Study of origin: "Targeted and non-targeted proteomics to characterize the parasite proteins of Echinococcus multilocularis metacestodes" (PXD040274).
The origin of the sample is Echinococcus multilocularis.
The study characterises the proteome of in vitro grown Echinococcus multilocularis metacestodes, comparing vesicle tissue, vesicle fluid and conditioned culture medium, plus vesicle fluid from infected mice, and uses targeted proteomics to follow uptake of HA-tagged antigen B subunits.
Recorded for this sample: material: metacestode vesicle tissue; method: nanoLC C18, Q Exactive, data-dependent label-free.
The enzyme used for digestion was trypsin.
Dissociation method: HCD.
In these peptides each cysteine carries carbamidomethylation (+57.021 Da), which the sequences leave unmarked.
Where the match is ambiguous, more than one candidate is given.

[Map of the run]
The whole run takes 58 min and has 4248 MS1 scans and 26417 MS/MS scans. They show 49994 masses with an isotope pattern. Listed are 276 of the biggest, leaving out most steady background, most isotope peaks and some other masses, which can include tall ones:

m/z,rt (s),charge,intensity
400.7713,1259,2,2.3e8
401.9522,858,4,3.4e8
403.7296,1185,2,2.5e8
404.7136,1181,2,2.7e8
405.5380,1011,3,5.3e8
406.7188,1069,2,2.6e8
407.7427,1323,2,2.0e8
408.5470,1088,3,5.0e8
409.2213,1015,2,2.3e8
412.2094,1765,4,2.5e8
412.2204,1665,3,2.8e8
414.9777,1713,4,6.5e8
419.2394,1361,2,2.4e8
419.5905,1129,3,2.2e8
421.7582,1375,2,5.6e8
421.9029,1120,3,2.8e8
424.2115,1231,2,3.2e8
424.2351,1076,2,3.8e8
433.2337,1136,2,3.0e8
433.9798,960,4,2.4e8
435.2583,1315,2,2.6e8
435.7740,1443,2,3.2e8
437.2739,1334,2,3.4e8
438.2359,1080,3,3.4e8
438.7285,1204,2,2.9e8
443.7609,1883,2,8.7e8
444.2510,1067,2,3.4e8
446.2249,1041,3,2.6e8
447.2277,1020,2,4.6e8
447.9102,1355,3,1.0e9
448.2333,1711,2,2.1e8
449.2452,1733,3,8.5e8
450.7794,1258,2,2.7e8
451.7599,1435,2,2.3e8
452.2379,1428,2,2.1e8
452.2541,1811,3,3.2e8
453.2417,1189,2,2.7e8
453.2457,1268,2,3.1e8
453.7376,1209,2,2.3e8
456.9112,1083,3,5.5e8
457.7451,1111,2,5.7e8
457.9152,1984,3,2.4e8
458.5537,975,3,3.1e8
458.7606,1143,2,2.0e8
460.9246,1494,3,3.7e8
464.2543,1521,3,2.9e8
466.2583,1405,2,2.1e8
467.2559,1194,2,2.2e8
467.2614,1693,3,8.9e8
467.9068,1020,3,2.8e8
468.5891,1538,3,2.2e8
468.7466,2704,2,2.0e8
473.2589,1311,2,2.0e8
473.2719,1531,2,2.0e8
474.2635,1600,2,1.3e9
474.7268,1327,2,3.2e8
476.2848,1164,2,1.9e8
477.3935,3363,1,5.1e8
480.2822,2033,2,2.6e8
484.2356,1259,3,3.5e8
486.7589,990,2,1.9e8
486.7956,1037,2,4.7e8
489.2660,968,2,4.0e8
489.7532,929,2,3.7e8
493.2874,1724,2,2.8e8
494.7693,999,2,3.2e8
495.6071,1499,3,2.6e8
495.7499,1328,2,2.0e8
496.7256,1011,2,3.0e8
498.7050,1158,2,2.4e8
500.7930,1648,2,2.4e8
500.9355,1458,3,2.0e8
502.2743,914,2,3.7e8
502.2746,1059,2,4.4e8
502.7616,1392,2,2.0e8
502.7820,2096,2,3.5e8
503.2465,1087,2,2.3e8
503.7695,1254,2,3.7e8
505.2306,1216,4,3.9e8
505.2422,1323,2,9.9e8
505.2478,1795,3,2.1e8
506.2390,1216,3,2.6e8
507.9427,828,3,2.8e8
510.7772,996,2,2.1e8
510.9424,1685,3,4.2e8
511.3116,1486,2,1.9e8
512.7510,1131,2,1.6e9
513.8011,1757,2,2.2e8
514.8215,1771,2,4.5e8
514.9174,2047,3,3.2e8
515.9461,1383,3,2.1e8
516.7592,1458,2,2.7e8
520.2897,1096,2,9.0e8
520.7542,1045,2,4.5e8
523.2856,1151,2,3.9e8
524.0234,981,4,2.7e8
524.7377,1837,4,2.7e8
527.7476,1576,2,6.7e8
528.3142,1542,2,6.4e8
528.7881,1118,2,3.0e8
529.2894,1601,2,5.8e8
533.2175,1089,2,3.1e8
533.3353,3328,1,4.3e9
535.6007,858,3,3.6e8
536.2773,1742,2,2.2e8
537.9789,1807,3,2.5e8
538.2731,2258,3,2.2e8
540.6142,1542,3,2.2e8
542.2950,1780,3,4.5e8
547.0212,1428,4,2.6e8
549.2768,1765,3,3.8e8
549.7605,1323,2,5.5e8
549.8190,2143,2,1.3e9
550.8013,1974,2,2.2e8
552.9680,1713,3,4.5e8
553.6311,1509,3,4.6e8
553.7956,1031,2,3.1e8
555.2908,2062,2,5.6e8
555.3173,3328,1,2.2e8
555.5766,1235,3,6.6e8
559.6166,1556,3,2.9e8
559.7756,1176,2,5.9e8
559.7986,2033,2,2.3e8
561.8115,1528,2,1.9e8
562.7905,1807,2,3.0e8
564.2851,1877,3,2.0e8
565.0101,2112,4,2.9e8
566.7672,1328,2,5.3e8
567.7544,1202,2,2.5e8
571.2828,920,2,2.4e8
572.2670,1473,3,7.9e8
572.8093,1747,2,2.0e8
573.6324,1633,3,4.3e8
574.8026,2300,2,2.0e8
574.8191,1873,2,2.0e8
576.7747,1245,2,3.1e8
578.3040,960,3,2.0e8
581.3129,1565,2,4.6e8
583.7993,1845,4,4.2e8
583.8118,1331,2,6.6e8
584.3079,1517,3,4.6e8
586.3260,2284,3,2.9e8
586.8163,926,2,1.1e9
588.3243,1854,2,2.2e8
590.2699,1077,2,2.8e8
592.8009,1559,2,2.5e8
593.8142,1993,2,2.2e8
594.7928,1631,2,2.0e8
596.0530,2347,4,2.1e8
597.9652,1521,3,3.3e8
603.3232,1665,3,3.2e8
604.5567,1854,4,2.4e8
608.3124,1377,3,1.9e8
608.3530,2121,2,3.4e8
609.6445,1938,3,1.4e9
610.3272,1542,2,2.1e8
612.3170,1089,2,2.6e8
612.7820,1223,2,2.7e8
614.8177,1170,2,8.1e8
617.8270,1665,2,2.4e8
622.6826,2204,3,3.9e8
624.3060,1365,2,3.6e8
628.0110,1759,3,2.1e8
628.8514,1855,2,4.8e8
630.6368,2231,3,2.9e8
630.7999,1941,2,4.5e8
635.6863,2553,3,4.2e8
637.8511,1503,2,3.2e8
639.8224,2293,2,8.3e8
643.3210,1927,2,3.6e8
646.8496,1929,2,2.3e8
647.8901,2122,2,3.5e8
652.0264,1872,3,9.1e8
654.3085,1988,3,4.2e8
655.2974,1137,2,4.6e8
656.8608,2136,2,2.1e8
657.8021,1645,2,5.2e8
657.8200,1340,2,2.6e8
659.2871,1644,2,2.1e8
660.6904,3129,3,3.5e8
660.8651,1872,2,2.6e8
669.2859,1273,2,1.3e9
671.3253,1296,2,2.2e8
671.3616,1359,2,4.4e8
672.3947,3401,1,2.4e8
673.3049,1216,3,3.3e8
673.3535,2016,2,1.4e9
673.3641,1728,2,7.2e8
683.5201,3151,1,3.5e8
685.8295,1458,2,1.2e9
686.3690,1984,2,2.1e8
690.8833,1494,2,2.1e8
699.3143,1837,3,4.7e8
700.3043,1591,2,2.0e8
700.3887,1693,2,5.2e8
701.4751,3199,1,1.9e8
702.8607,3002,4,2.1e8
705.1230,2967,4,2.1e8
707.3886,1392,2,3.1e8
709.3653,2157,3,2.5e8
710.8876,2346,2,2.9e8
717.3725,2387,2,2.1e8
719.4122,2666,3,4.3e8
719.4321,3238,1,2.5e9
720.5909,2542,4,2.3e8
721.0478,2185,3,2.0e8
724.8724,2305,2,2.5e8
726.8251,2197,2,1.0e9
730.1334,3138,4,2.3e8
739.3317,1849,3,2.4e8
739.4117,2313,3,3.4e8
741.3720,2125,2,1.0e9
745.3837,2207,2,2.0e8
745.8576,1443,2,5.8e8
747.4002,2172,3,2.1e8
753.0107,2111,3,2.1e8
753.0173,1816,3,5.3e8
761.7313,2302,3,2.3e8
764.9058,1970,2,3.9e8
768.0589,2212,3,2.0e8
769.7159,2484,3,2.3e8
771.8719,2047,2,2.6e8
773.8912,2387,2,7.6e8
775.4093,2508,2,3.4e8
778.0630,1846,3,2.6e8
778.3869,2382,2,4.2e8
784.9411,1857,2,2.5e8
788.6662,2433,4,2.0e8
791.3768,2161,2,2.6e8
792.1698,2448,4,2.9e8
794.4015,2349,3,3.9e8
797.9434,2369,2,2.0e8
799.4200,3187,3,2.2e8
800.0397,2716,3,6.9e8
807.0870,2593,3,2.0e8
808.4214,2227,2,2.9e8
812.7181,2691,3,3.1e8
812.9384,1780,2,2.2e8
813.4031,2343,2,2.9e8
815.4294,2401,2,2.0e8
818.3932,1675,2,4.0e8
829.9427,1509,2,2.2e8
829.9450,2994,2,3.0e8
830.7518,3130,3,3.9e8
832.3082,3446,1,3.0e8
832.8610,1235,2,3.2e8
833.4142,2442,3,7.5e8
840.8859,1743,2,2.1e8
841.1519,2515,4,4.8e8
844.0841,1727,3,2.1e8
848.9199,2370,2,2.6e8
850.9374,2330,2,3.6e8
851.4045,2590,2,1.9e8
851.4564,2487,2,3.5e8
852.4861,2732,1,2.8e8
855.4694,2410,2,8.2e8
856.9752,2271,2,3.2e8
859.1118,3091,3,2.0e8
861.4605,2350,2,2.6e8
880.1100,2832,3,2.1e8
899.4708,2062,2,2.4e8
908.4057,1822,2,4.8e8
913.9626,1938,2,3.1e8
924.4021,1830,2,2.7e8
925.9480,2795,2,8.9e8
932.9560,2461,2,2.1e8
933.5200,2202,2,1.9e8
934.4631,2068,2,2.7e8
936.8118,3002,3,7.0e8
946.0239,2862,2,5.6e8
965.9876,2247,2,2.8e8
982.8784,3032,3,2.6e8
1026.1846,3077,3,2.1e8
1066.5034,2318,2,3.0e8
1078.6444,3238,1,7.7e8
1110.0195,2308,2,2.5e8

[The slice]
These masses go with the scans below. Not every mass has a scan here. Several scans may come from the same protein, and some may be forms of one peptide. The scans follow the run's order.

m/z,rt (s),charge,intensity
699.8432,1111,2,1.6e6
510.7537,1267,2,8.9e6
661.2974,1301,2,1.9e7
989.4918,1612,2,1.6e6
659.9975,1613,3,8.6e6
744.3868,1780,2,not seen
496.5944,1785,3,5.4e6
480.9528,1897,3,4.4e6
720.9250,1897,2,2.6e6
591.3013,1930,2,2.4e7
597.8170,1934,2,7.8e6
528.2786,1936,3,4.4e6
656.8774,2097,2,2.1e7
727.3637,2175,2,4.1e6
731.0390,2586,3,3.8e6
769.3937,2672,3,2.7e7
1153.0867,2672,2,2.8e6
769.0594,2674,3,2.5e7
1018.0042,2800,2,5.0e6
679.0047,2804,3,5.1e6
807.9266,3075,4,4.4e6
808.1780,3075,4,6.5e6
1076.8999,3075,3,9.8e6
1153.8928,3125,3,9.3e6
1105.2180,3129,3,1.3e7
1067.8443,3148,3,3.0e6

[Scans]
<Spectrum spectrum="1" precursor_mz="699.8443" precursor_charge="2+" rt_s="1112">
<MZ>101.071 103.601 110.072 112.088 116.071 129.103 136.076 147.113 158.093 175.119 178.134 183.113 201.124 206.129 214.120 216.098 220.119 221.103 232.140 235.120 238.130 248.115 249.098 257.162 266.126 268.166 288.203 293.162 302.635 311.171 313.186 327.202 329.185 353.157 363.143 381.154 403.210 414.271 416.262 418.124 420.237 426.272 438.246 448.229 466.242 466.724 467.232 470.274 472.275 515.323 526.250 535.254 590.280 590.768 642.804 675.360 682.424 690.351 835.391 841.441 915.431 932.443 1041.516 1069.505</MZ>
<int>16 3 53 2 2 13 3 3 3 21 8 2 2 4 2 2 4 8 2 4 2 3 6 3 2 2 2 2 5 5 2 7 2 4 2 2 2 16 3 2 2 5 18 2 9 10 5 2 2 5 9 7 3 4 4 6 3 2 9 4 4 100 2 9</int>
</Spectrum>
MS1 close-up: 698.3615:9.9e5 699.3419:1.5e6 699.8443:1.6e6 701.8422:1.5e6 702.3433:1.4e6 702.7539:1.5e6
Candidate: LSQHPCCVQIR with an M+1 precursor
Assignment confidence: 99%
Peaks accounted for:
175.119,y1 +R
288.203,y2 +I
416.262,y3 +Q
675.360,y5 +CV
835.391,y6 +C
932.443,y7 +P
466.724,y7^2
1069.505,y8 +H
535.254,y8^2
642.804,y10^2 +SQ
201.124,b2 +LS
329.185,b3 +Q
466.242,b4 +H
158.093,y1-17
590.768,y9-17^2
183.113,b2-18
311.171,b3-18
448.229,b4-18
353.157,b6-18^2
438.246,a4
216.098,internal SQ
235.120,internal HP
238.130,internal QH-28
266.126,internal QH
418.124,internal PCC
101.071,imm(Q)
110.072,imm(H)
112.088,imm(R-17)

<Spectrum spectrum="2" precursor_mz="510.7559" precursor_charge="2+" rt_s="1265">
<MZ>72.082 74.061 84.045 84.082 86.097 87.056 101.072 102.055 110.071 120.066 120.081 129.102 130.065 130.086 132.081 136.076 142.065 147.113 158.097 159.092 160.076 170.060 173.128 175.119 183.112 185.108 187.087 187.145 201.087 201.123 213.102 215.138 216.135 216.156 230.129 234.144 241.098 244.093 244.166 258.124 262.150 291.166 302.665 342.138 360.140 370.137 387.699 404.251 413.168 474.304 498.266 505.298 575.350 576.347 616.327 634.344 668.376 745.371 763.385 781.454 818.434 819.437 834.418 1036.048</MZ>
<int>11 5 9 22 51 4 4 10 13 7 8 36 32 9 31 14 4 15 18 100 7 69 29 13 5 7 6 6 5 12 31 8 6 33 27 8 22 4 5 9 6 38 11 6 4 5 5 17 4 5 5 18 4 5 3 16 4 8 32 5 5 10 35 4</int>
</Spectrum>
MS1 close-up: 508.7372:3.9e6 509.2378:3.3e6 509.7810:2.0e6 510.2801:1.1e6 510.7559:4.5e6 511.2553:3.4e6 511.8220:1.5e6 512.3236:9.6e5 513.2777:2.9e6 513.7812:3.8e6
Candidate: WAEETLGSK
Assignment confidence: 99%
Peaks accounted for:
147.113,y1 +K
234.144,y2 +S
291.166,y3 +G
404.251,y4 +L
505.298,y5 +T
634.344,y6 +E
763.385,y7 +E
834.418,y8 +A
258.124,b2 +WA
129.102,y1-18
130.086,y1-17
216.135,y2-18
616.327,y6-18
745.371,y7-18
230.129,a2
187.145,internal TL-28
201.087,internal AE
215.138,internal TL
360.140,internal EET
74.061,imm(T)
84.045,imm(E-18)
84.082,imm(K-17)
86.097,imm(L/I)
102.055,imm(E)
159.092,imm(W)

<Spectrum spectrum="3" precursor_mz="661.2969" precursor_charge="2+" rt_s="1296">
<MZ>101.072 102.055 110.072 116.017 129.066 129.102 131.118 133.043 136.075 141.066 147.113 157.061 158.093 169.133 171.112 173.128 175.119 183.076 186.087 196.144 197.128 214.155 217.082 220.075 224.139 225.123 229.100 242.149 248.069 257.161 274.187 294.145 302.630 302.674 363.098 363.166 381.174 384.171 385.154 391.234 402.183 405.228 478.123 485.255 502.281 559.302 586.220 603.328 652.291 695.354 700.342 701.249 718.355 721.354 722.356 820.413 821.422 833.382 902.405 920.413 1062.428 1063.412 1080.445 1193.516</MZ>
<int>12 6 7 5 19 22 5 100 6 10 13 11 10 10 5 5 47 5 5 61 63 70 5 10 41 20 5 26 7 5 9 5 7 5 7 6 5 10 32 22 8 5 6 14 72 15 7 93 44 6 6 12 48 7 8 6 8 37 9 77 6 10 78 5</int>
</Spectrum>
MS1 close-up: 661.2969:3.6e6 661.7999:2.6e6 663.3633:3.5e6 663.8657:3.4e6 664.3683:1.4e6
Candidate: QLCSDDTPMVR
Assignment confidence: 99%
Peaks accounted for:
175.119,y1 +R
274.187,y2 +V
405.228,y3 +M
502.281,y4 +P
603.328,y5 +T
718.355,y6 +D
833.382,y7 +D
920.413,y8 +S
1080.445,y9 +C
242.149,b2 +QL
402.183,b3 +C
158.093,y1-17
257.161,y2-17
485.255,y4-17
700.342,y6-18
902.405,y8-18
1062.428,y9-18
1063.412,y9-17
224.139,b2-18
225.123,b2-17
384.171,b3-18
385.154,b3-17
701.249,b6-18
101.072,a1
214.155,a2
652.291,precursor-18^2
217.082,internal DT
220.075,internal CS-28
229.100,internal PM
248.069,internal CS
363.098,internal CSD
478.123,internal CSDD
133.043,imm(C(cam))

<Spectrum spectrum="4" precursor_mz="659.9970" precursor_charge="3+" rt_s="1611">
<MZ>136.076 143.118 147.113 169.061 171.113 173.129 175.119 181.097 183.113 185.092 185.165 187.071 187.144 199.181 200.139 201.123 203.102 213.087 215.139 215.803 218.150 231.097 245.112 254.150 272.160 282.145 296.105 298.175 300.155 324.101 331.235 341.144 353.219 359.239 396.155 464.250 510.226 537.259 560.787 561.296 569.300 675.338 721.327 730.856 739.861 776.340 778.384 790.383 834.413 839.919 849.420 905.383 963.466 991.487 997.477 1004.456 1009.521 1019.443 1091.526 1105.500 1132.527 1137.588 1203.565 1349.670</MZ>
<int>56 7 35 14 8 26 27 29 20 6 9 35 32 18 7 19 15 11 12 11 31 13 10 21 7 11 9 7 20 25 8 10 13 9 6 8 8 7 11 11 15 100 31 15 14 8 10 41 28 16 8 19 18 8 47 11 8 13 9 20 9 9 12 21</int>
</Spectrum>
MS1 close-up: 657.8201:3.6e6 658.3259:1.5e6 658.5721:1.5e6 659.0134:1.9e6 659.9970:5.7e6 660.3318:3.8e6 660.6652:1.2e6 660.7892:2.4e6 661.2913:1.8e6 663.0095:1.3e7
Candidate: EGIVTEPDQYTREEIAK
Assignment confidence: 99%
Peaks accounted for:
147.113,y1 +K
218.150,y2 +A
331.235,y3 +I
1137.588,y9
569.300,y9^2
1349.670,y11 +PD
675.338,y11^2
739.861,y12^2 +E
790.383,y13^2 +T
839.919,y14^2 +V
187.071,b2 +EG
300.155,b3 +I
1132.527,b10
200.139,y2-18
201.123,y2-17
560.787,y9-17^2
730.856,y12-18^2
169.061,b2-18
282.145,b3-18
272.160,a3
143.118,internal GI-28
171.113,internal GI
185.092,internal PD-28
203.102,internal TE-28
213.087,internal PD
231.097,internal TE
341.144,internal PDQ
136.076,imm(Y)
Probable co-eluting peptide: YCYICSDIAR/2 at m/z 660.79, with y1 175.119, b2 324.101, y3 359.239, y5 561.296, y6 721.327, y7 834.413, y8 997.477

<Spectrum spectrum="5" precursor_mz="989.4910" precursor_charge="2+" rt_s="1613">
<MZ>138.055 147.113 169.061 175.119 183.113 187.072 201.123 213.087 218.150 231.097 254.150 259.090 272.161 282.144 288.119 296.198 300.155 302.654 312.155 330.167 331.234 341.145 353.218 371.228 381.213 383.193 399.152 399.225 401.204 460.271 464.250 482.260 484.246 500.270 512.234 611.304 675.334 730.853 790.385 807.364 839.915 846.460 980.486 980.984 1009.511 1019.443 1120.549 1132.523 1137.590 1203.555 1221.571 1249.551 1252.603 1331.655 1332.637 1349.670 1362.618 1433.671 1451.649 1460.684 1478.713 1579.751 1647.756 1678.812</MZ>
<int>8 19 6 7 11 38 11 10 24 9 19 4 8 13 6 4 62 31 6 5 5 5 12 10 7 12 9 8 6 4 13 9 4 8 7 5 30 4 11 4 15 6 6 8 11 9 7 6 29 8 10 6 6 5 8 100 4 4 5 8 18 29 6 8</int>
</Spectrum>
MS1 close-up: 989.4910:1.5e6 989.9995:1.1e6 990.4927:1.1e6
The same neutral mass as scan 4, at another charge and at about the same time. The peaks in common include that scan's y1, y2, y3, y9, y11, y11^2, y13^2 and y14^2.
Candidate: EGIVTEPDQYTREEIAK
Assignment confidence: 99%
Peaks accounted for:
147.113,y1 +K
218.150,y2 +A
331.234,y3 +I
460.271,y4 +E
846.460,y7 +TRE
1137.590,y9 +QY
1252.603,y10 +D
1349.670,y11 +P
675.334,y11^2
1478.713,y12 +E
1579.751,y13 +T
790.385,y13^2
1678.812,y14 +V
839.915,y14^2
187.072,b2 +EG
300.155,b3 +I
399.225,b4 +V
500.270,b5 +T
1132.523,b10
1647.756,b14
201.123,y2-17
1120.549,y9-17
1331.655,y11-18
1332.637,y11-17
1460.684,y12-18
730.853,y12-18^2
169.061,b2-18
282.144,b3-18
381.213,b4-18
482.260,b5-18
611.304,b6-18
272.161,a3
371.228,a4
980.486,precursor-18^2
980.984,precursor-17^2
213.087,internal PD
231.097,internal TE
259.090,internal EE
312.155,internal VTE-18
330.167,internal VTE
341.145,internal PDQ

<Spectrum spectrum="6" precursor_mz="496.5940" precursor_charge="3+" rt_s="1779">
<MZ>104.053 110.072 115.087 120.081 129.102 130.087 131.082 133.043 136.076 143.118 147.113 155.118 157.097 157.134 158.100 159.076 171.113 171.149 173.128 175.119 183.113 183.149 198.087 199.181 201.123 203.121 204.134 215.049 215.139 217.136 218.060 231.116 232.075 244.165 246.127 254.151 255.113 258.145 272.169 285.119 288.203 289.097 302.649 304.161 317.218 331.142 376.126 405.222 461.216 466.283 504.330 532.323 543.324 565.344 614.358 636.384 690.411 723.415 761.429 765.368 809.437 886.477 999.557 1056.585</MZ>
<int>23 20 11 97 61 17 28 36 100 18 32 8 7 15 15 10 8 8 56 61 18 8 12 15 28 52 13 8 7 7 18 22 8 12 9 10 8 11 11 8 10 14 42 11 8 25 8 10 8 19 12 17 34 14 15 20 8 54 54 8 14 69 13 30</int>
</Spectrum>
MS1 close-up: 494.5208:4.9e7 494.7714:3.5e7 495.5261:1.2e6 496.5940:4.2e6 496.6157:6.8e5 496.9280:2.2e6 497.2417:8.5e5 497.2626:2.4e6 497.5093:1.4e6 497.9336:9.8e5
Candidate: ISACGLYSAVYKR
Assignment confidence: 99%
Peaks accounted for:
175.119,y1 +R
466.283,y3 +YK
565.344,y4 +V
636.384,y5 +A
723.415,y6 +S
886.477,y7 +Y
999.557,y8 +L
1056.585,y9 +G
201.123,b2 +IS
765.368,b7
183.113,b2-18
254.151,b3-18
173.128,a2
244.165,a3
258.145,internal SAV
289.097,internal ACG
331.142,internal CGL
376.126,internal SACG
133.043,imm(C(cam))
136.076,imm(Y)

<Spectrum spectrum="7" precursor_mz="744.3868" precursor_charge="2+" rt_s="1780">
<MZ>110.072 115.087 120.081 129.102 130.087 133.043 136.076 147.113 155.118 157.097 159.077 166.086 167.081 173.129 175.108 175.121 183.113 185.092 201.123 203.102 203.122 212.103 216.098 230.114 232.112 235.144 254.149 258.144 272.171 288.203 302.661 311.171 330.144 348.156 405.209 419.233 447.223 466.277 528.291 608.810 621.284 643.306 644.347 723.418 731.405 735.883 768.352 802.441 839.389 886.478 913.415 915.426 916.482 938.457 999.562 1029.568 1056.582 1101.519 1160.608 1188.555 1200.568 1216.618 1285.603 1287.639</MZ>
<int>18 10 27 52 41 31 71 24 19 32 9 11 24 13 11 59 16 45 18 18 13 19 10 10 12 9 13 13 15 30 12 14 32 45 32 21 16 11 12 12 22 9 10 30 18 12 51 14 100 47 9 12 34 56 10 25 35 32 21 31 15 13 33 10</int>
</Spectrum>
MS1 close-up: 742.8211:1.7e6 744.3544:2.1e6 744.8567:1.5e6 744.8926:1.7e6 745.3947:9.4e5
Same neutral mass as scan 6, at another charge and at about the same time. Shared peaks include scan 6's b2, y1, y3, y6, y7, y8 and y9.
Candidate: ISACGLYSAVYKR
Assignment confidence: 99%
Peaks accounted for:
175.121,y1 +R
466.277,y3 +YK
723.418,y6 +SAV
886.478,y7 +Y
999.562,y8 +L
1056.582,y9 +G
1216.618,y10 +C
608.810,y10^2
1287.639,y11 +A
201.123,b2 +IS
183.113,b2-18
254.149,b3-18
173.129,a2
735.883,precursor-17^2
258.144,internal SAV
133.043,imm(C(cam))
136.076,imm(Y)

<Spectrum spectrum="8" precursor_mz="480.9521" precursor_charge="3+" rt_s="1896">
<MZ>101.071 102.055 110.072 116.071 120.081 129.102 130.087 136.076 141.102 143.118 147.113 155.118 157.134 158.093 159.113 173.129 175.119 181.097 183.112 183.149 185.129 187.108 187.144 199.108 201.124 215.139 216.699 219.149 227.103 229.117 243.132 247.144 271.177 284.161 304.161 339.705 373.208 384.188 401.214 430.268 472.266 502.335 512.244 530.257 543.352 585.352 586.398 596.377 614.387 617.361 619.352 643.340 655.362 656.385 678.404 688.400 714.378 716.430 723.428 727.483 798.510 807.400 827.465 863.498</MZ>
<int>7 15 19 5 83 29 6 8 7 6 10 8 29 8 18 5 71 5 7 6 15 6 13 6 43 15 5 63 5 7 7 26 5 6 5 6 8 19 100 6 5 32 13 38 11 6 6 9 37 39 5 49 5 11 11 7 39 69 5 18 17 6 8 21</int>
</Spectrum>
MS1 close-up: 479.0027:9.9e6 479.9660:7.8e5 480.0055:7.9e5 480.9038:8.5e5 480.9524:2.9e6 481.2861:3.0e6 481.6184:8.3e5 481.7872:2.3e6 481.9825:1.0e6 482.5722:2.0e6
Candidate: KLSTIALALEPER
Assignment confidence: 99%
Peaks accounted for:
175.119,y1 +R
304.161,y2 +E
401.214,y3 +P
530.257,y4 +E
643.340,y5 +L
714.378,y6 +A
827.465,y7 +L
430.268,b4
543.352,b5 +I
614.387,b6 +A
798.510,b8 +LA
158.093,y1-17
384.188,y3-17
512.244,y4-18
596.377,b6-18
373.208,internal STIA
102.055,imm(E)

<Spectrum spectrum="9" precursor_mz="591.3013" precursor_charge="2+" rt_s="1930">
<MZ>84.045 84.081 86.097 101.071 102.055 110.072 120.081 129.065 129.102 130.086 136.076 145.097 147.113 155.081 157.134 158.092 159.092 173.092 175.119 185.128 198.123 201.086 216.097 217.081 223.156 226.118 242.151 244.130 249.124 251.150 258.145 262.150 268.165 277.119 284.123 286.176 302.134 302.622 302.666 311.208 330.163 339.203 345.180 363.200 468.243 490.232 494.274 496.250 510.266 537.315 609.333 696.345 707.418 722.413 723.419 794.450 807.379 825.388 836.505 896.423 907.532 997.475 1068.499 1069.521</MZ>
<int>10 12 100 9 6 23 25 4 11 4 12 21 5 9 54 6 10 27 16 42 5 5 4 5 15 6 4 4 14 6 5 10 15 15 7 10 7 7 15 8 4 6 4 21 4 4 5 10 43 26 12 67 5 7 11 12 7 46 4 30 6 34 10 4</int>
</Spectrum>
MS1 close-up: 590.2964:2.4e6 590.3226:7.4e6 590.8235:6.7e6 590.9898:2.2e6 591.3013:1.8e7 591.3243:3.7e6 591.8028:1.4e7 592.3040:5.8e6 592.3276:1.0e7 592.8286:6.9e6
Candidate: LATAEWFTSR
Assignment confidence: 99%
Peaks accounted for:
175.119,y1 +R
262.150,y2 +S
363.200,y3 +T
510.266,y4 +F
696.345,y5 +W
825.388,y6 +E
896.423,y7 +A
997.475,y8 +T
185.128,b2 +LA
286.176,b3 +T
158.092,y1-17
807.379,y6-18
490.232,y8-18^2
268.165,b3-18
339.203,b4-18
468.243,b5-18
157.134,a2
145.097,internal AT-28
155.081,internal AT-18
173.092,internal AT
201.086,internal AE
226.118,internal ATA-18
244.130,internal ATA
249.124,internal FT
284.123,internal TAE-18
302.134,internal TAE
84.045,imm(E-18)
86.097,imm(L/I)
102.055,imm(E)
120.081,imm(F)
159.092,imm(W)
Probable co-eluting peptide: GASELLIYASR/2 at m/z 590.32, with b2 129.065, b3 216.097, y4 496.250, y5 609.333, y6 722.413

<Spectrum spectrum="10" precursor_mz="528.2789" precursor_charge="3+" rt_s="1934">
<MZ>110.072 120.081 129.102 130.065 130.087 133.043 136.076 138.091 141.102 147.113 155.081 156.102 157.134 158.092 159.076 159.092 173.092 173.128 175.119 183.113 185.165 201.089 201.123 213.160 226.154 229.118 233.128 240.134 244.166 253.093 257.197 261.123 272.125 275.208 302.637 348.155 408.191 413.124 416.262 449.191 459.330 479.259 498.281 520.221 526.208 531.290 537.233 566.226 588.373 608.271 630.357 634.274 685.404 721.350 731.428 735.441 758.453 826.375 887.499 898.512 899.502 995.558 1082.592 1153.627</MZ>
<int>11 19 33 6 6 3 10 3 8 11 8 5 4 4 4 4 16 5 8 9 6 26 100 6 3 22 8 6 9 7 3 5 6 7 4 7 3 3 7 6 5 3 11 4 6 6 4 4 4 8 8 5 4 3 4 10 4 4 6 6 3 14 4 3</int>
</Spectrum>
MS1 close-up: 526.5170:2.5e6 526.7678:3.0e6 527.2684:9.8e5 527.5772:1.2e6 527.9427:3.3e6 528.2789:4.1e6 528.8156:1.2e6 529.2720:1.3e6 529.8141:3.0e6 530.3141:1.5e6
Candidate: DLAEASPYFEAIKK with an M+1 precursor
Assignment confidence: 99%
Peaks accounted for:
147.113,y1 +K
275.208,y2 +K
459.330,y4 +AI
588.373,y5 +E
735.441,y6 +F
898.512,y7 +Y
995.558,y8 +P
498.281,y8^2
1082.592,y9 +S
1153.627,y10 +A
229.118,b2 +DL
129.102,y1-18
130.087,y1-17
257.197,y2-18
201.123,a2
159.076,internal AS
173.092,internal AE-28
201.089,internal AE
233.128,internal PY-28
261.123,internal PY
272.125,internal AEA
348.155,internal SPY
408.191,internal PYF
537.233,internal PYFE
608.271,internal PYFEA
120.081,imm(F)
136.076,imm(Y)

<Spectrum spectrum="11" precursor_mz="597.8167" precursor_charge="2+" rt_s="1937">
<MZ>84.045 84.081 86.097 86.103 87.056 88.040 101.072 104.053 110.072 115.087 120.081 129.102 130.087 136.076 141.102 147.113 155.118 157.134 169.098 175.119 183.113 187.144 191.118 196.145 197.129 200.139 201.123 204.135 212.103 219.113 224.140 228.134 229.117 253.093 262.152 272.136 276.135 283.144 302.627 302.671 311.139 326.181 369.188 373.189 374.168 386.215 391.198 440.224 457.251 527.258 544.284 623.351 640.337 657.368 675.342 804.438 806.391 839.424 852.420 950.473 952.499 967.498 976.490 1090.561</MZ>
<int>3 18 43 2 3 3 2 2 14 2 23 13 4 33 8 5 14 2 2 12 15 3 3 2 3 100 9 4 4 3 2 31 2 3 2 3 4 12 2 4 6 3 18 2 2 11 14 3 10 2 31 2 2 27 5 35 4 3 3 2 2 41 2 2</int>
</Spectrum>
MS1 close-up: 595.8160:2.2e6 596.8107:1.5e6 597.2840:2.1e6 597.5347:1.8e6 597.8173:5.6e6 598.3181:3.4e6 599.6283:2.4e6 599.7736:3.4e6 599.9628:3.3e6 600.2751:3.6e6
Candidate: NIYFLSAPNR
Assignment confidence: 99%
Peaks accounted for:
175.119,y1 +R
386.215,y3 +PN
457.251,y4 +A
544.284,y5 +S
657.368,y6 +L
804.438,y7 +F
967.498,y8 +Y
228.134,b2 +NI
391.198,b3 +Y
272.136,y2-17
369.188,y3-17
440.224,y4-17
527.258,y5-17
640.337,y6-17
950.473,y8-17
373.189,b3-18
374.168,b3-17
87.056,a1
200.139,a2
141.102,internal AP-28
169.098,internal AP
183.113,internal LS-18
201.123,internal LS
212.103,internal PN
283.144,internal YF-28
311.139,internal YF
86.097,imm(L/I)
120.081,imm(F)
136.076,imm(Y)

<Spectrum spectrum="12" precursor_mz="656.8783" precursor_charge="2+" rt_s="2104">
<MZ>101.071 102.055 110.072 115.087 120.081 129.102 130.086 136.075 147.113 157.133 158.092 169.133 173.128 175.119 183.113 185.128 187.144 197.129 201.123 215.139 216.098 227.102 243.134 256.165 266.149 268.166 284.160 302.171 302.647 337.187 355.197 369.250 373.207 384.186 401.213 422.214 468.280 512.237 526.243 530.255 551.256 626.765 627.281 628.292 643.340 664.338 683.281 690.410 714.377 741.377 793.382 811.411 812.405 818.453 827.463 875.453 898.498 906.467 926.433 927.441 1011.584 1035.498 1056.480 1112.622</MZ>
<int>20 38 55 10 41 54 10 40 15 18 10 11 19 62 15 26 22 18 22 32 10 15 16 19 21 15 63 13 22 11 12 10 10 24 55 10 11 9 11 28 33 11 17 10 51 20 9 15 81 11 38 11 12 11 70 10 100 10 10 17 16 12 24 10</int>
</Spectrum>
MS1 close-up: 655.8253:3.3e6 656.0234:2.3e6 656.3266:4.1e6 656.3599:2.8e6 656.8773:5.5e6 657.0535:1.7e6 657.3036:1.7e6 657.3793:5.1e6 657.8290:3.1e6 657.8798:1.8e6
Relative to scan 8, the neutral mass is about 128.09 Da lighter. The peaks in common include scan 8's y1, y3, y4, y5, y6 and y7. Shifted by that mass: that scan's b4 to 302.171 (b3 here).
Candidate: LSTIALALEPER
Assignment confidence: 99%
Peaks accounted for:
175.119,y1 +R
401.213,y3 +PE
530.255,y4 +E
643.340,y5 +L
714.377,y6 +A
827.463,y7 +L
898.498,y8 +A
1011.584,y9 +I
1112.622,y10 +T
201.123,b2 +LS
302.171,b3 +T
158.092,y1-17
384.186,y3-17
183.113,b2-18
284.160,b3-18
468.280,b5-18
173.128,a2
157.133,internal IA-28
185.128,internal IA
187.144,internal TI-28
197.129,internal TI-18
215.139,internal TI
227.102,internal EP
243.134,internal LE
256.165,internal ALA
369.250,internal IALA
373.207,internal STIA
102.055,imm(E)

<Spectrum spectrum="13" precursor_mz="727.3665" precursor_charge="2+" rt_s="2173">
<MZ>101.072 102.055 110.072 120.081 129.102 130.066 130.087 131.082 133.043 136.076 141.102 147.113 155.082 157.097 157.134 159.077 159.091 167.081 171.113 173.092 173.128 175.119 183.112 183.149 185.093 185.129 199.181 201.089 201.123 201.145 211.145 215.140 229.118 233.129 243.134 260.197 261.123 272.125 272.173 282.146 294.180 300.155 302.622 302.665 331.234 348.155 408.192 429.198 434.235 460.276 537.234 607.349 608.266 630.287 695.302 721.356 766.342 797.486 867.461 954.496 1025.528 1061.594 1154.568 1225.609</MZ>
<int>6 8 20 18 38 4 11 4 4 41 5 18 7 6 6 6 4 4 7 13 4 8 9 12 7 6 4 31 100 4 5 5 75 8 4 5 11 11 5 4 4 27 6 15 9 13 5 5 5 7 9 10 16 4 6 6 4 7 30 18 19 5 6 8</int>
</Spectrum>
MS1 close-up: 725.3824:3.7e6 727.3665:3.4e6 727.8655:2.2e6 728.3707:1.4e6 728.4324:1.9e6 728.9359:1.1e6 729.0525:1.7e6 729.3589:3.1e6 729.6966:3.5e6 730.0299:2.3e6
Candidate: DLAEASPYFEAIK
Assignment confidence: 99%
Peaks accounted for:
147.113,y1 +K
260.197,y2 +I
331.234,y3 +A
460.276,y4 +E
607.349,y5 +F
867.461,y7 +PY
434.235,y7^2
954.496,y8 +S
1025.528,y9 +A
1154.568,y10 +E
1225.609,y11 +A
229.118,b2 +DL
300.155,b3 +A
429.198,b4 +E
129.102,y1-18
130.087,y1-17
282.146,b3-18
201.123,a2
131.082,internal AS-28
157.097,internal SP-28
157.134,internal LA-28
159.077,internal AS
167.081,internal SP-18
173.092,internal AE-28
185.093,internal SP
185.129,internal LA
201.089,internal AE
233.129,internal PY-28
261.123,internal PY
272.125,internal AEA
348.155,internal SPY
408.192,internal PYF
537.234,internal PYFE
721.356,internal PYFEAI
102.055,imm(E)
120.081,imm(F)
136.076,imm(Y)

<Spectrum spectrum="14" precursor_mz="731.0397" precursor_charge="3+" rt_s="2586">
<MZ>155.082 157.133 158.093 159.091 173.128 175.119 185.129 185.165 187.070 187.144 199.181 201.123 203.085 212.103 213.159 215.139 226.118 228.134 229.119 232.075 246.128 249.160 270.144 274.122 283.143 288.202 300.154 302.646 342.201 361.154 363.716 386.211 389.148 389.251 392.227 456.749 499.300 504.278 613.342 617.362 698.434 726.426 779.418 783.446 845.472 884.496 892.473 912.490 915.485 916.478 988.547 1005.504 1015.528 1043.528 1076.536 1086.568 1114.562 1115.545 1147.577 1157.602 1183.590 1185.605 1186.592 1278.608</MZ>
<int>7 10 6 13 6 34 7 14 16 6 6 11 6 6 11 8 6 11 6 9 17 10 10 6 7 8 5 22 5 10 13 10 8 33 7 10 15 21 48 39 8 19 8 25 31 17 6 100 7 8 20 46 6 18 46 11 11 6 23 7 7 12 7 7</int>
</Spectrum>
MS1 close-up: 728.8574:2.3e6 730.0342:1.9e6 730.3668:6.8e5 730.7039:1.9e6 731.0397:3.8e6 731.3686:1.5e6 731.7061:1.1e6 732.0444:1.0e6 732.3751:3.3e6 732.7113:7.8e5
Candidate: RSAAINLGEMAACLDLDTLR with an M+1 precursor
Assignment confidence: 99%
Peaks accounted for:
175.119,y1 +R
288.202,y2 +L
389.251,y3 +T
504.278,y4 +D
617.362,y5 +L
845.472,y7 +LD
1005.504,y8 +C
1076.536,y9 +A
1147.577,y10 +A
1278.608,y11 +M
158.093,b3^2 +RSA
386.211,b4 +A
499.300,b5 +I
613.342,b6 +N
726.426,b7 +L
363.716,b7^2
783.446,b8 +G
392.227,b8^2
912.490,b9 +E
456.749,b9^2
1043.528,b10 +M
1114.562,b11 +A
1185.605,b12 +A
698.434,a7
884.496,a9
1015.528,a10
1086.568,a11
1157.602,a12
157.133,internal AI-28
185.129,internal AI
187.070,internal GE
187.144,internal TL-28
201.123,internal LD-28
203.085,internal MA
215.139,internal TL
228.134,internal IN
229.119,internal LD
232.075,internal AC
246.128,internal CL-28
274.122,internal CL
300.154,internal LGE
342.201,internal LDL
389.148,internal CLD

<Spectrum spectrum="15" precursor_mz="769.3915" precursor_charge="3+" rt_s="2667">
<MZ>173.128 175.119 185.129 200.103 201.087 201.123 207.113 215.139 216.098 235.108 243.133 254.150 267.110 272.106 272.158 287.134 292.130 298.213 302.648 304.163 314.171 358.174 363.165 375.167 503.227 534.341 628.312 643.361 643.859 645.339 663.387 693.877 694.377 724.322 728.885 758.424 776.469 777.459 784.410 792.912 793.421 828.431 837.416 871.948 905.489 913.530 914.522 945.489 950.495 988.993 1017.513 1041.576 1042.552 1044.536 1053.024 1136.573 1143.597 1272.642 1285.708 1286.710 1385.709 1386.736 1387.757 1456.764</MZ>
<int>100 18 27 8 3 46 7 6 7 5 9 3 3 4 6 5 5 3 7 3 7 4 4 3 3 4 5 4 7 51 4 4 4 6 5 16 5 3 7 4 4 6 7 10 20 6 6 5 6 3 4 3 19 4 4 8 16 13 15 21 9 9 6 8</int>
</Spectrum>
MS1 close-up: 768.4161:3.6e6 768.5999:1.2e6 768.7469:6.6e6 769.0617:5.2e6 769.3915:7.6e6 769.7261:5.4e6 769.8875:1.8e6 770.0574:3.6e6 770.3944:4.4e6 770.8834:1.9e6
Candidate: SLAGSFSAQALETHFIPMIER with an M+1 precursor
Assignment confidence: 99%
Peaks accounted for:
175.119,y1 +R
304.163,y2 +E
645.339,y5 +PMI
758.424,y6 +I
905.489,y7 +F
1042.552,y8 +H
1143.597,y9 +T
1272.642,y10 +E
1385.709,y11 +L
1456.764,y12 +A
728.885,y12^2
792.912,y13^2 +Q
828.431,y14^2 +A
871.948,y15^2 +S
945.489,y16^2 +F
988.993,y17^2 +S
1017.513,y18^2 +G
1053.024,y19^2 +A
201.123,b2 +SL
272.158,b3 +A
287.134,y2-17
628.312,y5-17
314.171,y5-18^2
784.410,y13-17^2
254.150,b3-18
173.128,a2
185.129,internal LA
200.103,internal AQ
207.113,internal SF-28
215.139,internal LE-28
216.098,internal AGS
235.108,internal SF
243.133,internal LE
292.130,internal GSF
358.174,internal SAQA
363.165,internal AGSF

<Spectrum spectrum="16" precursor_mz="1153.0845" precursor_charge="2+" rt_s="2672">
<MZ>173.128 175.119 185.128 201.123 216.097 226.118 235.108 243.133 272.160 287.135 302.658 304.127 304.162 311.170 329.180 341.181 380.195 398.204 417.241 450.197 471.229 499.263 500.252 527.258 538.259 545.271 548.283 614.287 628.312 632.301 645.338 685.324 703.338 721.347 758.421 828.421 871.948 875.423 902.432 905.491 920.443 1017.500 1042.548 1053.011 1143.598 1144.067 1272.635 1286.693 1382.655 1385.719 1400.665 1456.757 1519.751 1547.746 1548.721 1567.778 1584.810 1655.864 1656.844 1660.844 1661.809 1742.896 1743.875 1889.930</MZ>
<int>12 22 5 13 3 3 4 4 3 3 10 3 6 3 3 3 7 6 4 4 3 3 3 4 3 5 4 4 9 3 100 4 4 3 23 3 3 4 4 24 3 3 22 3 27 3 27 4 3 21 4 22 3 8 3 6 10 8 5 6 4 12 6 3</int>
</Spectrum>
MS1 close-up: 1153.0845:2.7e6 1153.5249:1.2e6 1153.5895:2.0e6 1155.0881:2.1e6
Candidate: SLAGSFSAQALETHFIPMIER
Assignment confidence: 99%
Peaks accounted for:
175.119,y1 +R
304.162,y2 +E
417.241,y3 +I
548.283,y4 +M
645.338,y5 +P
758.421,y6 +I
905.491,y7 +F
1042.548,y8 +H
1143.598,y9 +T
1272.635,y10 +E
1385.719,y11 +L
1456.757,y12 +A
1584.810,y13 +Q
1655.864,y14 +A
828.421,y14^2
1742.896,y15 +S
871.948,y15^2
1889.930,y16 +F
1017.500,y18^2 +GS
1053.011,y19^2 +A
201.123,b2 +SL
272.160,b3 +A
329.180,b4 +G
721.347,b8
920.443,b10 +QA
1400.665,b14
1547.746,b15 +F
1660.844,b16 +I
287.135,y2-17
628.312,y5-17
1567.778,y13-17
311.170,b4-18
398.204,b5-18
545.271,b6-18
632.301,b7-18
703.338,b8-18
902.432,b10-18
1382.655,b14-18
173.128,a2
1519.751,a15
1144.067,precursor-18^2
185.128,internal LA
216.097,internal AGS
235.108,internal SF
243.133,internal LE
471.229,internal PMIE
499.263,internal THFI

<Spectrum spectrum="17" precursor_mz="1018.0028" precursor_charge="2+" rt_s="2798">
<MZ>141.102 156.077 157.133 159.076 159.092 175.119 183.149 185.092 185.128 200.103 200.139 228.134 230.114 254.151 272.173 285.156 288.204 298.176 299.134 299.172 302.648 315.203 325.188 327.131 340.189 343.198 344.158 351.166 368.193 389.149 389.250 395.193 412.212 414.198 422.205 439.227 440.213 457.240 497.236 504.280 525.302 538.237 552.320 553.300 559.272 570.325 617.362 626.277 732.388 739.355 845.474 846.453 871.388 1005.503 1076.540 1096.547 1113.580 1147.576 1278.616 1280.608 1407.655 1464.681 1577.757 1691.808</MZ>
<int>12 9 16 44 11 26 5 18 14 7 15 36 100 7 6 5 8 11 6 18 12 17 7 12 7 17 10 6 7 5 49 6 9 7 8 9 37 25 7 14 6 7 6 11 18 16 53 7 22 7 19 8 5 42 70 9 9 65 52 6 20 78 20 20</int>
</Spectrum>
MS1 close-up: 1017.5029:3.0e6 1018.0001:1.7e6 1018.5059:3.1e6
Candidate: SAAINLGEMAACLDLDTLR with an M+1 precursor
Assignment confidence: 99%
Peaks accounted for:
175.119,y1 +R
288.204,y2 +L
389.250,y3 +T
504.280,y4 +D
617.362,y5 +L
732.388,y6 +D
845.474,y7 +L
1005.503,y8 +C
1076.540,y9 +A
1147.576,y10 +A
1278.616,y11 +M
1407.655,y12 +E
1464.681,y13 +G
1577.757,y14 +L
1691.808,y15 +N
159.076,b2 +SA
230.114,b3 +A
343.198,b4 +I
457.240,b5 +N
570.325,b6 +L
325.188,b4-18
439.227,b5-18
440.213,b5-17
553.300,b6-17
739.355,b8-17
315.203,a4
157.133,internal AI-28
185.128,internal AI
200.139,internal IN-28
228.134,internal IN
285.156,internal NLG
299.172,internal AIN
389.149,internal CLD
414.198,internal NLGE

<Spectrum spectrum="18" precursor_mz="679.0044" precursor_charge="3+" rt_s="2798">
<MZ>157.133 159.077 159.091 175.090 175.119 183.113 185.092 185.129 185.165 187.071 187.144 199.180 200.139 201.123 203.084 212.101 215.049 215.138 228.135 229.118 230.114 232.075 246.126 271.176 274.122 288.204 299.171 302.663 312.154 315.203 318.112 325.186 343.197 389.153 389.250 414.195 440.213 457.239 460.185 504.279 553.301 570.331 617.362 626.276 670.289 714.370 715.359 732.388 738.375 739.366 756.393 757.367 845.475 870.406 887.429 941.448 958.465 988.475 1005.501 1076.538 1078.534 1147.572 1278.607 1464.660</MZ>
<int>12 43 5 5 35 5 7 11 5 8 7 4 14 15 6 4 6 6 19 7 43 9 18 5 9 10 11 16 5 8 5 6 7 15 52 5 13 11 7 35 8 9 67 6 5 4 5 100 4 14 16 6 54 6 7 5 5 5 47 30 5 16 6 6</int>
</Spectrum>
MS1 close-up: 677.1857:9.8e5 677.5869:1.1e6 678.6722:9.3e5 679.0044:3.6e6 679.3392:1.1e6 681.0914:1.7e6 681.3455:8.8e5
Candidate: SAAINLGEMAACLDLDTLR with an M+1 precursor
Assignment confidence: 99%
Peaks accounted for:
175.119,y1 +R
288.204,y2 +L
389.250,y3 +T
504.279,y4 +D
617.362,y5 +L
732.388,y6 +D
845.475,y7 +L
1005.501,y8 +C
1076.538,y9 +A
1147.572,y10 +A
1278.607,y11 +M
159.077,b2 +SA
230.114,b3 +A
343.197,b4 +I
457.239,b5 +N
570.331,b6 +L
756.393,b8 +GE
887.429,b9 +M
958.465,b10 +A
271.176,y2-17
714.370,y6-18
715.359,y6-17
988.475,y8-17
212.101,b3-18
325.186,b4-18
440.213,b5-17
553.301,b6-17
738.375,b8-18
739.366,b8-17
870.406,b9-17
941.448,b10-17
315.203,a4
157.133,internal AI-28
175.090,internal MA-28
185.129,internal AI
187.071,internal GE
187.144,internal TL-28
200.139,internal IN-28
201.123,internal LD-28
203.084,internal MA
215.138,internal TL
228.135,internal IN
229.118,internal LD
232.075,internal AC
246.126,internal CL-28
274.122,internal CL
299.171,internal AIN
318.112,internal GEM
414.195,internal NLGE
460.185,internal ACLD

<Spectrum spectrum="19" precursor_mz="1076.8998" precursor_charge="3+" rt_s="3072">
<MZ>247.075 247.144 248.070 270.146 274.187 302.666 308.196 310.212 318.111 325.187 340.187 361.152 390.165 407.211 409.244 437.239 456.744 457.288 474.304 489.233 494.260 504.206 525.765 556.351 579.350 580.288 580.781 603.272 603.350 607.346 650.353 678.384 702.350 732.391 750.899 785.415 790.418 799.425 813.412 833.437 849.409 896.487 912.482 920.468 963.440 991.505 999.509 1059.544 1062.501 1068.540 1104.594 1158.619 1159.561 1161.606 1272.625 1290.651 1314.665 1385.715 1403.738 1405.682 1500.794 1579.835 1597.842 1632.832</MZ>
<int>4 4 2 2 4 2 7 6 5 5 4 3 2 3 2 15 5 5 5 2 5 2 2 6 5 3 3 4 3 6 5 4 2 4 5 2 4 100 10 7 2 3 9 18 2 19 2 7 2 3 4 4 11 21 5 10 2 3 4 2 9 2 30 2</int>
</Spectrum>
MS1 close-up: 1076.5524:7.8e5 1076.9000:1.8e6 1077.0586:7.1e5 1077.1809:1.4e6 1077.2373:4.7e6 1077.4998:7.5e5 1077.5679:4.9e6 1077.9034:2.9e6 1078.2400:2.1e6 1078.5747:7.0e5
Candidate: FVPLVGGPEYVSCLLPPLEGLASTEETVVR
Assignment confidence: 99%
Peaks accounted for:
274.187,y2 +VR
474.304,y4 +TV
603.350,y5 +E
732.391,y6 +E
833.437,y7 +T
920.468,y8 +S
991.505,y9 +A
1104.594,y10 +L
1161.606,y11 +G
1290.651,y12 +E
1403.738,y13 +L
1500.794,y14 +P
750.899,y14^2
1597.842,y15 +P
799.425,y15^2
247.144,b2 +FV
556.351,b5 +PLV
896.487,b9
1059.544,b10 +Y
1158.619,b11 +V
1405.682,b13 +SC
1385.715,y13-18
1579.835,y15-18
790.418,y15-18^2
248.070,internal SC
308.196,internal LPP
310.212,internal VPL
340.187,internal PLE
361.152,internal SCL
390.165,internal PEY
437.239,internal PPLE
489.233,internal PEYV
494.260,internal PPLEG
607.346,internal PPLEGL

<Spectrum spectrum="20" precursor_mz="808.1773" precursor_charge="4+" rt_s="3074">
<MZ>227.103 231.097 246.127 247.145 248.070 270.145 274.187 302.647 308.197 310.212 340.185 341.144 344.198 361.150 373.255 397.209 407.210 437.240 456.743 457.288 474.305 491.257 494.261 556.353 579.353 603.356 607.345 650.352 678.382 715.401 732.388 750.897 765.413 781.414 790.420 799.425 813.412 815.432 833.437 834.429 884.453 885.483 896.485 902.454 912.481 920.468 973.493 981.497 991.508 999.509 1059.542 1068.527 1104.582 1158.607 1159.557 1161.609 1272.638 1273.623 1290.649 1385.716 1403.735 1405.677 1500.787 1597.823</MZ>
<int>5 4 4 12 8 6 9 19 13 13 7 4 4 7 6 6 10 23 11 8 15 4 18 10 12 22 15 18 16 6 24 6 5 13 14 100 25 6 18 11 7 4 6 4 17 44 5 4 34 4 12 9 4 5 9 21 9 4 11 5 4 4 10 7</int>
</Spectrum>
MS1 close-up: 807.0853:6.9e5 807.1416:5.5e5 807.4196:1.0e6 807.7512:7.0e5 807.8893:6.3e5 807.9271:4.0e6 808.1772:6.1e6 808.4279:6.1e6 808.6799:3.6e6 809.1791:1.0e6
Candidate: FVPLVGGPEYVSCLLPPLEGLASTEETVVR with an M+1 precursor
Assignment confidence: 99%
Peaks accounted for:
274.187,y2 +VR
373.255,y3 +V
474.305,y4 +T
732.388,y6 +EE
833.437,y7 +T
920.468,y8 +S
991.508,y9 +A
1104.582,y10 +L
1161.609,y11 +G
1290.649,y12 +E
1403.735,y13 +L
1500.787,y14 +P
750.897,y14^2
1597.823,y15 +P
799.425,y15^2
247.145,b2 +FV
344.198,b3 +P
457.288,b4 +L
556.353,b5 +V
896.485,b9
1059.542,b10 +Y
1158.607,b11 +V
1405.677,b13 +SC
815.432,y7-18
902.454,y8-18
973.493,y9-18
1272.638,y12-18
1273.623,y12-17
1385.716,y13-18
790.420,y15-18^2
227.103,internal PE
231.097,internal TE
248.070,internal SC
308.197,internal LPP
310.212,internal VPL
340.185,internal PLE
341.144,internal GGPE
397.209,internal PLEG
437.240,internal PPLE
494.261,internal PPLEG
607.345,internal PPLEGL

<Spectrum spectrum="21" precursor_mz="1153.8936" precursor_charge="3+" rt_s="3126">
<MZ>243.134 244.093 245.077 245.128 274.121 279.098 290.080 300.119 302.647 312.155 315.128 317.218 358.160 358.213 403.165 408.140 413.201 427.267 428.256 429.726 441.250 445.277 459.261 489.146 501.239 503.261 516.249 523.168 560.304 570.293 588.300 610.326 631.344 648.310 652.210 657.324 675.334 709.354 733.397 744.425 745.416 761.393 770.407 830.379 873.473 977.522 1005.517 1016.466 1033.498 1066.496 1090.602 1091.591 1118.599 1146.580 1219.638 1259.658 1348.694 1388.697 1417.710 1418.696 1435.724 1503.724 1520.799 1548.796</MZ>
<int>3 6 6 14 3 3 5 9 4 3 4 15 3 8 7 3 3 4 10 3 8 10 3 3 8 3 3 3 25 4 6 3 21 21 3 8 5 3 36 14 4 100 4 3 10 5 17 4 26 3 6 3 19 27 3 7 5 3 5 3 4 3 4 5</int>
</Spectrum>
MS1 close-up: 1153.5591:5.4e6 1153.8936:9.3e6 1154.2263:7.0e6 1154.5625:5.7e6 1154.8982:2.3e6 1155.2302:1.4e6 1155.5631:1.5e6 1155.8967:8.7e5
Candidate: TRNEFIPFLTESIYDEDEILCELADQLGK with an M+1 precursor
Assignment confidence: 99%
Peaks accounted for:
317.218,y3 +LGK
445.277,y4 +Q
560.304,y5 +D
631.344,y6 +A
744.425,y7 +L
873.473,y8 +E
1033.498,y9 +C
1146.580,y10 +L
1259.658,y11 +I
1388.697,y12 +E
1503.724,y13 +D
501.239,b4
648.310,b5 +F
761.393,b6 +I
429.726,b7^2 +P
1005.517,b8 +F
503.261,b8^2
1118.599,b9 +L
1219.638,b10 +T
610.326,b10^2
1348.694,b11 +E
1435.724,b12 +S
1548.796,b13 +I
427.267,y4-18
428.256,y4-17
1016.466,y9-17
1417.710,b12-18
1418.696,b12-17
709.354,b12-18^2
733.397,a6
977.522,a8
1090.602,a9
243.134,internal EI
244.093,internal NE
245.077,internal DE
245.128,internal PF
274.121,internal LC
279.098,internal YD
290.080,internal CE
315.128,internal ADQ
358.160,internal DEI
358.213,internal FIP
403.165,internal LCE
408.140,internal YDE
459.261,internal PFLT
489.146,internal DEDE
516.249,internal EILC
523.168,internal YDED
588.300,internal PFLTE
675.334,internal PFLTES

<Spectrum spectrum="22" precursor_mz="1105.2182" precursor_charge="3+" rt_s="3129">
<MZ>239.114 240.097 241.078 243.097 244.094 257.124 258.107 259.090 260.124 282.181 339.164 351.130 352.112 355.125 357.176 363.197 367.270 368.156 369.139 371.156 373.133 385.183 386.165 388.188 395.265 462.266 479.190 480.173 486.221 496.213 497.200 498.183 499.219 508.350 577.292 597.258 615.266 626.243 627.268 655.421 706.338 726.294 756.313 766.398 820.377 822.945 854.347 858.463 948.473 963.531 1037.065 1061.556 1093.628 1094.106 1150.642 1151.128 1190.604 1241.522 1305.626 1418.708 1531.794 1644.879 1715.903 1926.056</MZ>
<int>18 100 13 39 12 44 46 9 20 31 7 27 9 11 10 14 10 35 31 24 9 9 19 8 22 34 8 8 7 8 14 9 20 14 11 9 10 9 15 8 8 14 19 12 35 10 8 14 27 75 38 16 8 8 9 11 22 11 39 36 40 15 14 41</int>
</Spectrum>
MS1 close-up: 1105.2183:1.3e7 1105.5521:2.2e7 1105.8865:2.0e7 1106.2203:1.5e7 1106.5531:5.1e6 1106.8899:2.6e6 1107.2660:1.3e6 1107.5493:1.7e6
Candidate: (+42.01)-AEQQQEEENLFPIAILIDELKNEDVSTR
Assignment confidence: 99%
Peaks accounted for:
363.197,y3 +STR
462.266,y4 +V
577.292,y5 +D
706.338,y6 +E
820.377,y7 +N
948.473,y8 +K
1061.556,y9 +L
1190.604,y10 +E
1305.626,y11 +D
1418.708,y12 +I
1531.794,y13 +L
766.398,y13^2
1644.879,y14 +I
822.945,y14^2
1715.903,y15 +A
858.463,y15^2
1926.056,y17 +PI
963.531,y17^2
1037.065,y18^2 +F
1150.642,y20^2 +NL
243.097,b2 +(+42.01)-AE
371.156,b3 +Q
499.219,b4 +Q
627.268,b5 +Q
756.313,b6 +E
1241.522,b10
240.097,internal EQ-18
244.094,internal EN
257.124,internal QQ
258.107,internal EQ
282.181,internal PIA
339.164,internal ENL-18
355.125,internal EEN-18
357.176,internal ENL
368.156,internal EQQ-18
373.133,internal EEN
385.183,internal QQQ
386.165,internal EQQ
395.265,internal PIAI
486.221,internal EENL
508.350,internal PIAIL

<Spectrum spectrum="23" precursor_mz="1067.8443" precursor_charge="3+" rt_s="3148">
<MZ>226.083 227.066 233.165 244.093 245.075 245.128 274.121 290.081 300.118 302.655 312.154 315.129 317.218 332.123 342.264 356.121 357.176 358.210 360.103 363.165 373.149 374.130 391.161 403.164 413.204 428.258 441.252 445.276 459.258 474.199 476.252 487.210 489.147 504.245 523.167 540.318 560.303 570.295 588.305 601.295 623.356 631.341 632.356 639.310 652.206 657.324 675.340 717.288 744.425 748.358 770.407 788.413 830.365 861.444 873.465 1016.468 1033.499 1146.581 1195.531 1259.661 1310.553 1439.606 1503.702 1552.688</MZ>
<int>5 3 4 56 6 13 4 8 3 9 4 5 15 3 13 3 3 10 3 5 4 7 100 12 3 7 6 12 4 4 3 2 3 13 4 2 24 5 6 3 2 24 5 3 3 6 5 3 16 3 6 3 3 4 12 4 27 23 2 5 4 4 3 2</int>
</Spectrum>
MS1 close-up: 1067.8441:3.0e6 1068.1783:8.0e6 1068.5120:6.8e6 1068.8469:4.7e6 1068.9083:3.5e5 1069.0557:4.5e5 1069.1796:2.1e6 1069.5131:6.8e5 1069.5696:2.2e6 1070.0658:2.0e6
Candidate: NEFIPFLTESIYDEDEILCELADQLGK
Assignment confidence: 99%
Peaks accounted for:
317.218,y3 +LGK
445.276,y4 +Q
560.303,y5 +D
631.341,y6 +A
744.425,y7 +L
873.465,y8 +E
1033.499,y9 +C
1146.581,y10 +L
1259.661,y11 +I
244.093,b2 +NE
391.161,b3 +F
504.245,b4 +I
601.295,b5 +P
748.358,b6 +F
861.444,b7 +L
1016.468,y9-17
226.083,b2-18
227.066,b2-17
373.149,b3-18
363.165,a3
476.252,a4
245.075,internal DE
245.128,internal PF
274.121,internal LC
290.081,internal CE
315.129,internal ADQ
357.176,internal DQL
358.210,internal FIP
360.103,internal DED
403.164,internal LCE
459.258,internal PFLT
474.199,internal CELA
489.147,internal DEDE
523.167,internal YDED
588.305,internal PFLTE

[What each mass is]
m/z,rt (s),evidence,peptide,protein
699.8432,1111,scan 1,LSQHPCCVQIR with an M+1 precursor,Heat shock protein 75 kDa mitochondrial (A0A068Y8E6)
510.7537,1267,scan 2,WAEETLGSK,Heat shock protein 75 kDa mitochondrial (A0A068Y8E6)
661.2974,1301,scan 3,QLCSDDTPMVR,Serine:threonine protein phosphatase 2A 65 kDa (A0A068Y1G7)
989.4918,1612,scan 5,EGIVTEPDQYTREEIAK,Heat shock protein 75 kDa mitochondrial (A0A068Y8E6)
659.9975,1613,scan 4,EGIVTEPDQYTREEIAK,Heat shock protein 75 kDa mitochondrial (A0A068Y8E6)
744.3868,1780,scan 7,ISACGLYSAVYKR,Serine:threonine protein phosphatase 2A 65 kDa (A0A068Y1G7)
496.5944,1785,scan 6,ISACGLYSAVYKR,Serine:threonine protein phosphatase 2A 65 kDa (A0A068Y1G7)
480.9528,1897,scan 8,KLSTIALALEPER,Serine:threonine protein phosphatase 2A 65 kDa (A0A068Y1G7)
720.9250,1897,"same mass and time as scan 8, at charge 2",KLSTIALALEPER,Serine:threonine protein phosphatase 2A 65 kDa (A0A068Y1G7)
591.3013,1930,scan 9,LATAEWFTSR,Serine:threonine protein phosphatase 2A 65 kDa (A0A068Y1G7)
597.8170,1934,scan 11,NIYFLSAPNR,Heat shock protein 75 kDa mitochondrial (A0A068Y8E6)
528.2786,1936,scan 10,DLAEASPYFEAIKK with an M+1 precursor,Heat shock protein 75 kDa mitochondrial (A0A068Y8E6)
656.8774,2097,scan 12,LSTIALALEPER,Serine:threonine protein phosphatase 2A 65 kDa (A0A068Y1G7)
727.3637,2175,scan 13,DLAEASPYFEAIK,Heat shock protein 75 kDa mitochondrial (A0A068Y8E6)
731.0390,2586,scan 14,RSAAINLGEMAACLDLDTLR with an M+1 precursor,Serine:threonine protein phosphatase 2A 65 kDa (A0A068Y1G7)
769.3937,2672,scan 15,SLAGSFSAQALETHFIPMIER with an M+1 precursor,Serine:threonine protein phosphatase 2A 65 kDa (A0A068Y1G7)
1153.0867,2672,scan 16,SLAGSFSAQALETHFIPMIER,Serine:threonine protein phosphatase 2A 65 kDa (A0A068Y1G7)
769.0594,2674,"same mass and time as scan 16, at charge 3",SLAGSFSAQALETHFIPMIER,Serine:threonine protein phosphatase 2A 65 kDa (A0A068Y1G7)
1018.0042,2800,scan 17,SAAINLGEMAACLDLDTLR with an M+1 precursor,Serine:threonine protein phosphatase 2A 65 kDa (A0A068Y1G7)
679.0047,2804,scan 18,SAAINLGEMAACLDLDTLR with an M+1 precursor,Serine:threonine protein phosphatase 2A 65 kDa (A0A068Y1G7)
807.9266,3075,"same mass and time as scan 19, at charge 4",FVPLVGGPEYVSCLLPPLEGLASTEETVVR,Serine:threonine protein phosphatase 2A 65 kDa (A0A068Y1G7)
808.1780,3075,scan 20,FVPLVGGPEYVSCLLPPLEGLASTEETVVR with an M+1 precursor,Serine:threonine protein phosphatase 2A 65 kDa (A0A068Y1G7)
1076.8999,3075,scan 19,FVPLVGGPEYVSCLLPPLEGLASTEETVVR,Serine:threonine protein phosphatase 2A 65 kDa (A0A068Y1G7)
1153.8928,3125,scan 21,TRNEFIPFLTESIYDEDEILCELADQLGK with an M+1 precursor,Serine:threonine protein phosphatase 2A 65 kDa (A0A068Y1G7)
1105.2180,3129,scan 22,(+42.01)-AEQQQEEENLFPIAILIDELKNEDVSTR,Serine:threonine protein phosphatase 2A 65 kDa (A0A068Y1G7)
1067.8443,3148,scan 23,NEFIPFLTESIYDEDEILCELADQLGK,Serine:threonine protein phosphatase 2A 65 kDa (A0A068Y1G7)

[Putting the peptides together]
- Scans 1, 2, 4, 5, 10, 11 and 13: 6 peptides of Heat shock protein 75 kDa mitochondrial (EmuJ_000866600, A0A068Y8E6). These scans cover residues 433-449, 479-502, 568-576 and 586-596 of its 698 residues.
- Scans 3, 6, 7, 8, 9, 12, 14, 15, 16, 17, 18, 19, 20, 21, 22 and 23: 12 peptides of Serine:threonine protein phosphatase 2A 65 kDa (A0A068Y1G7). These scans cover residues 2-29, 35-106, 115-158 and 173-203 of its 596 residues.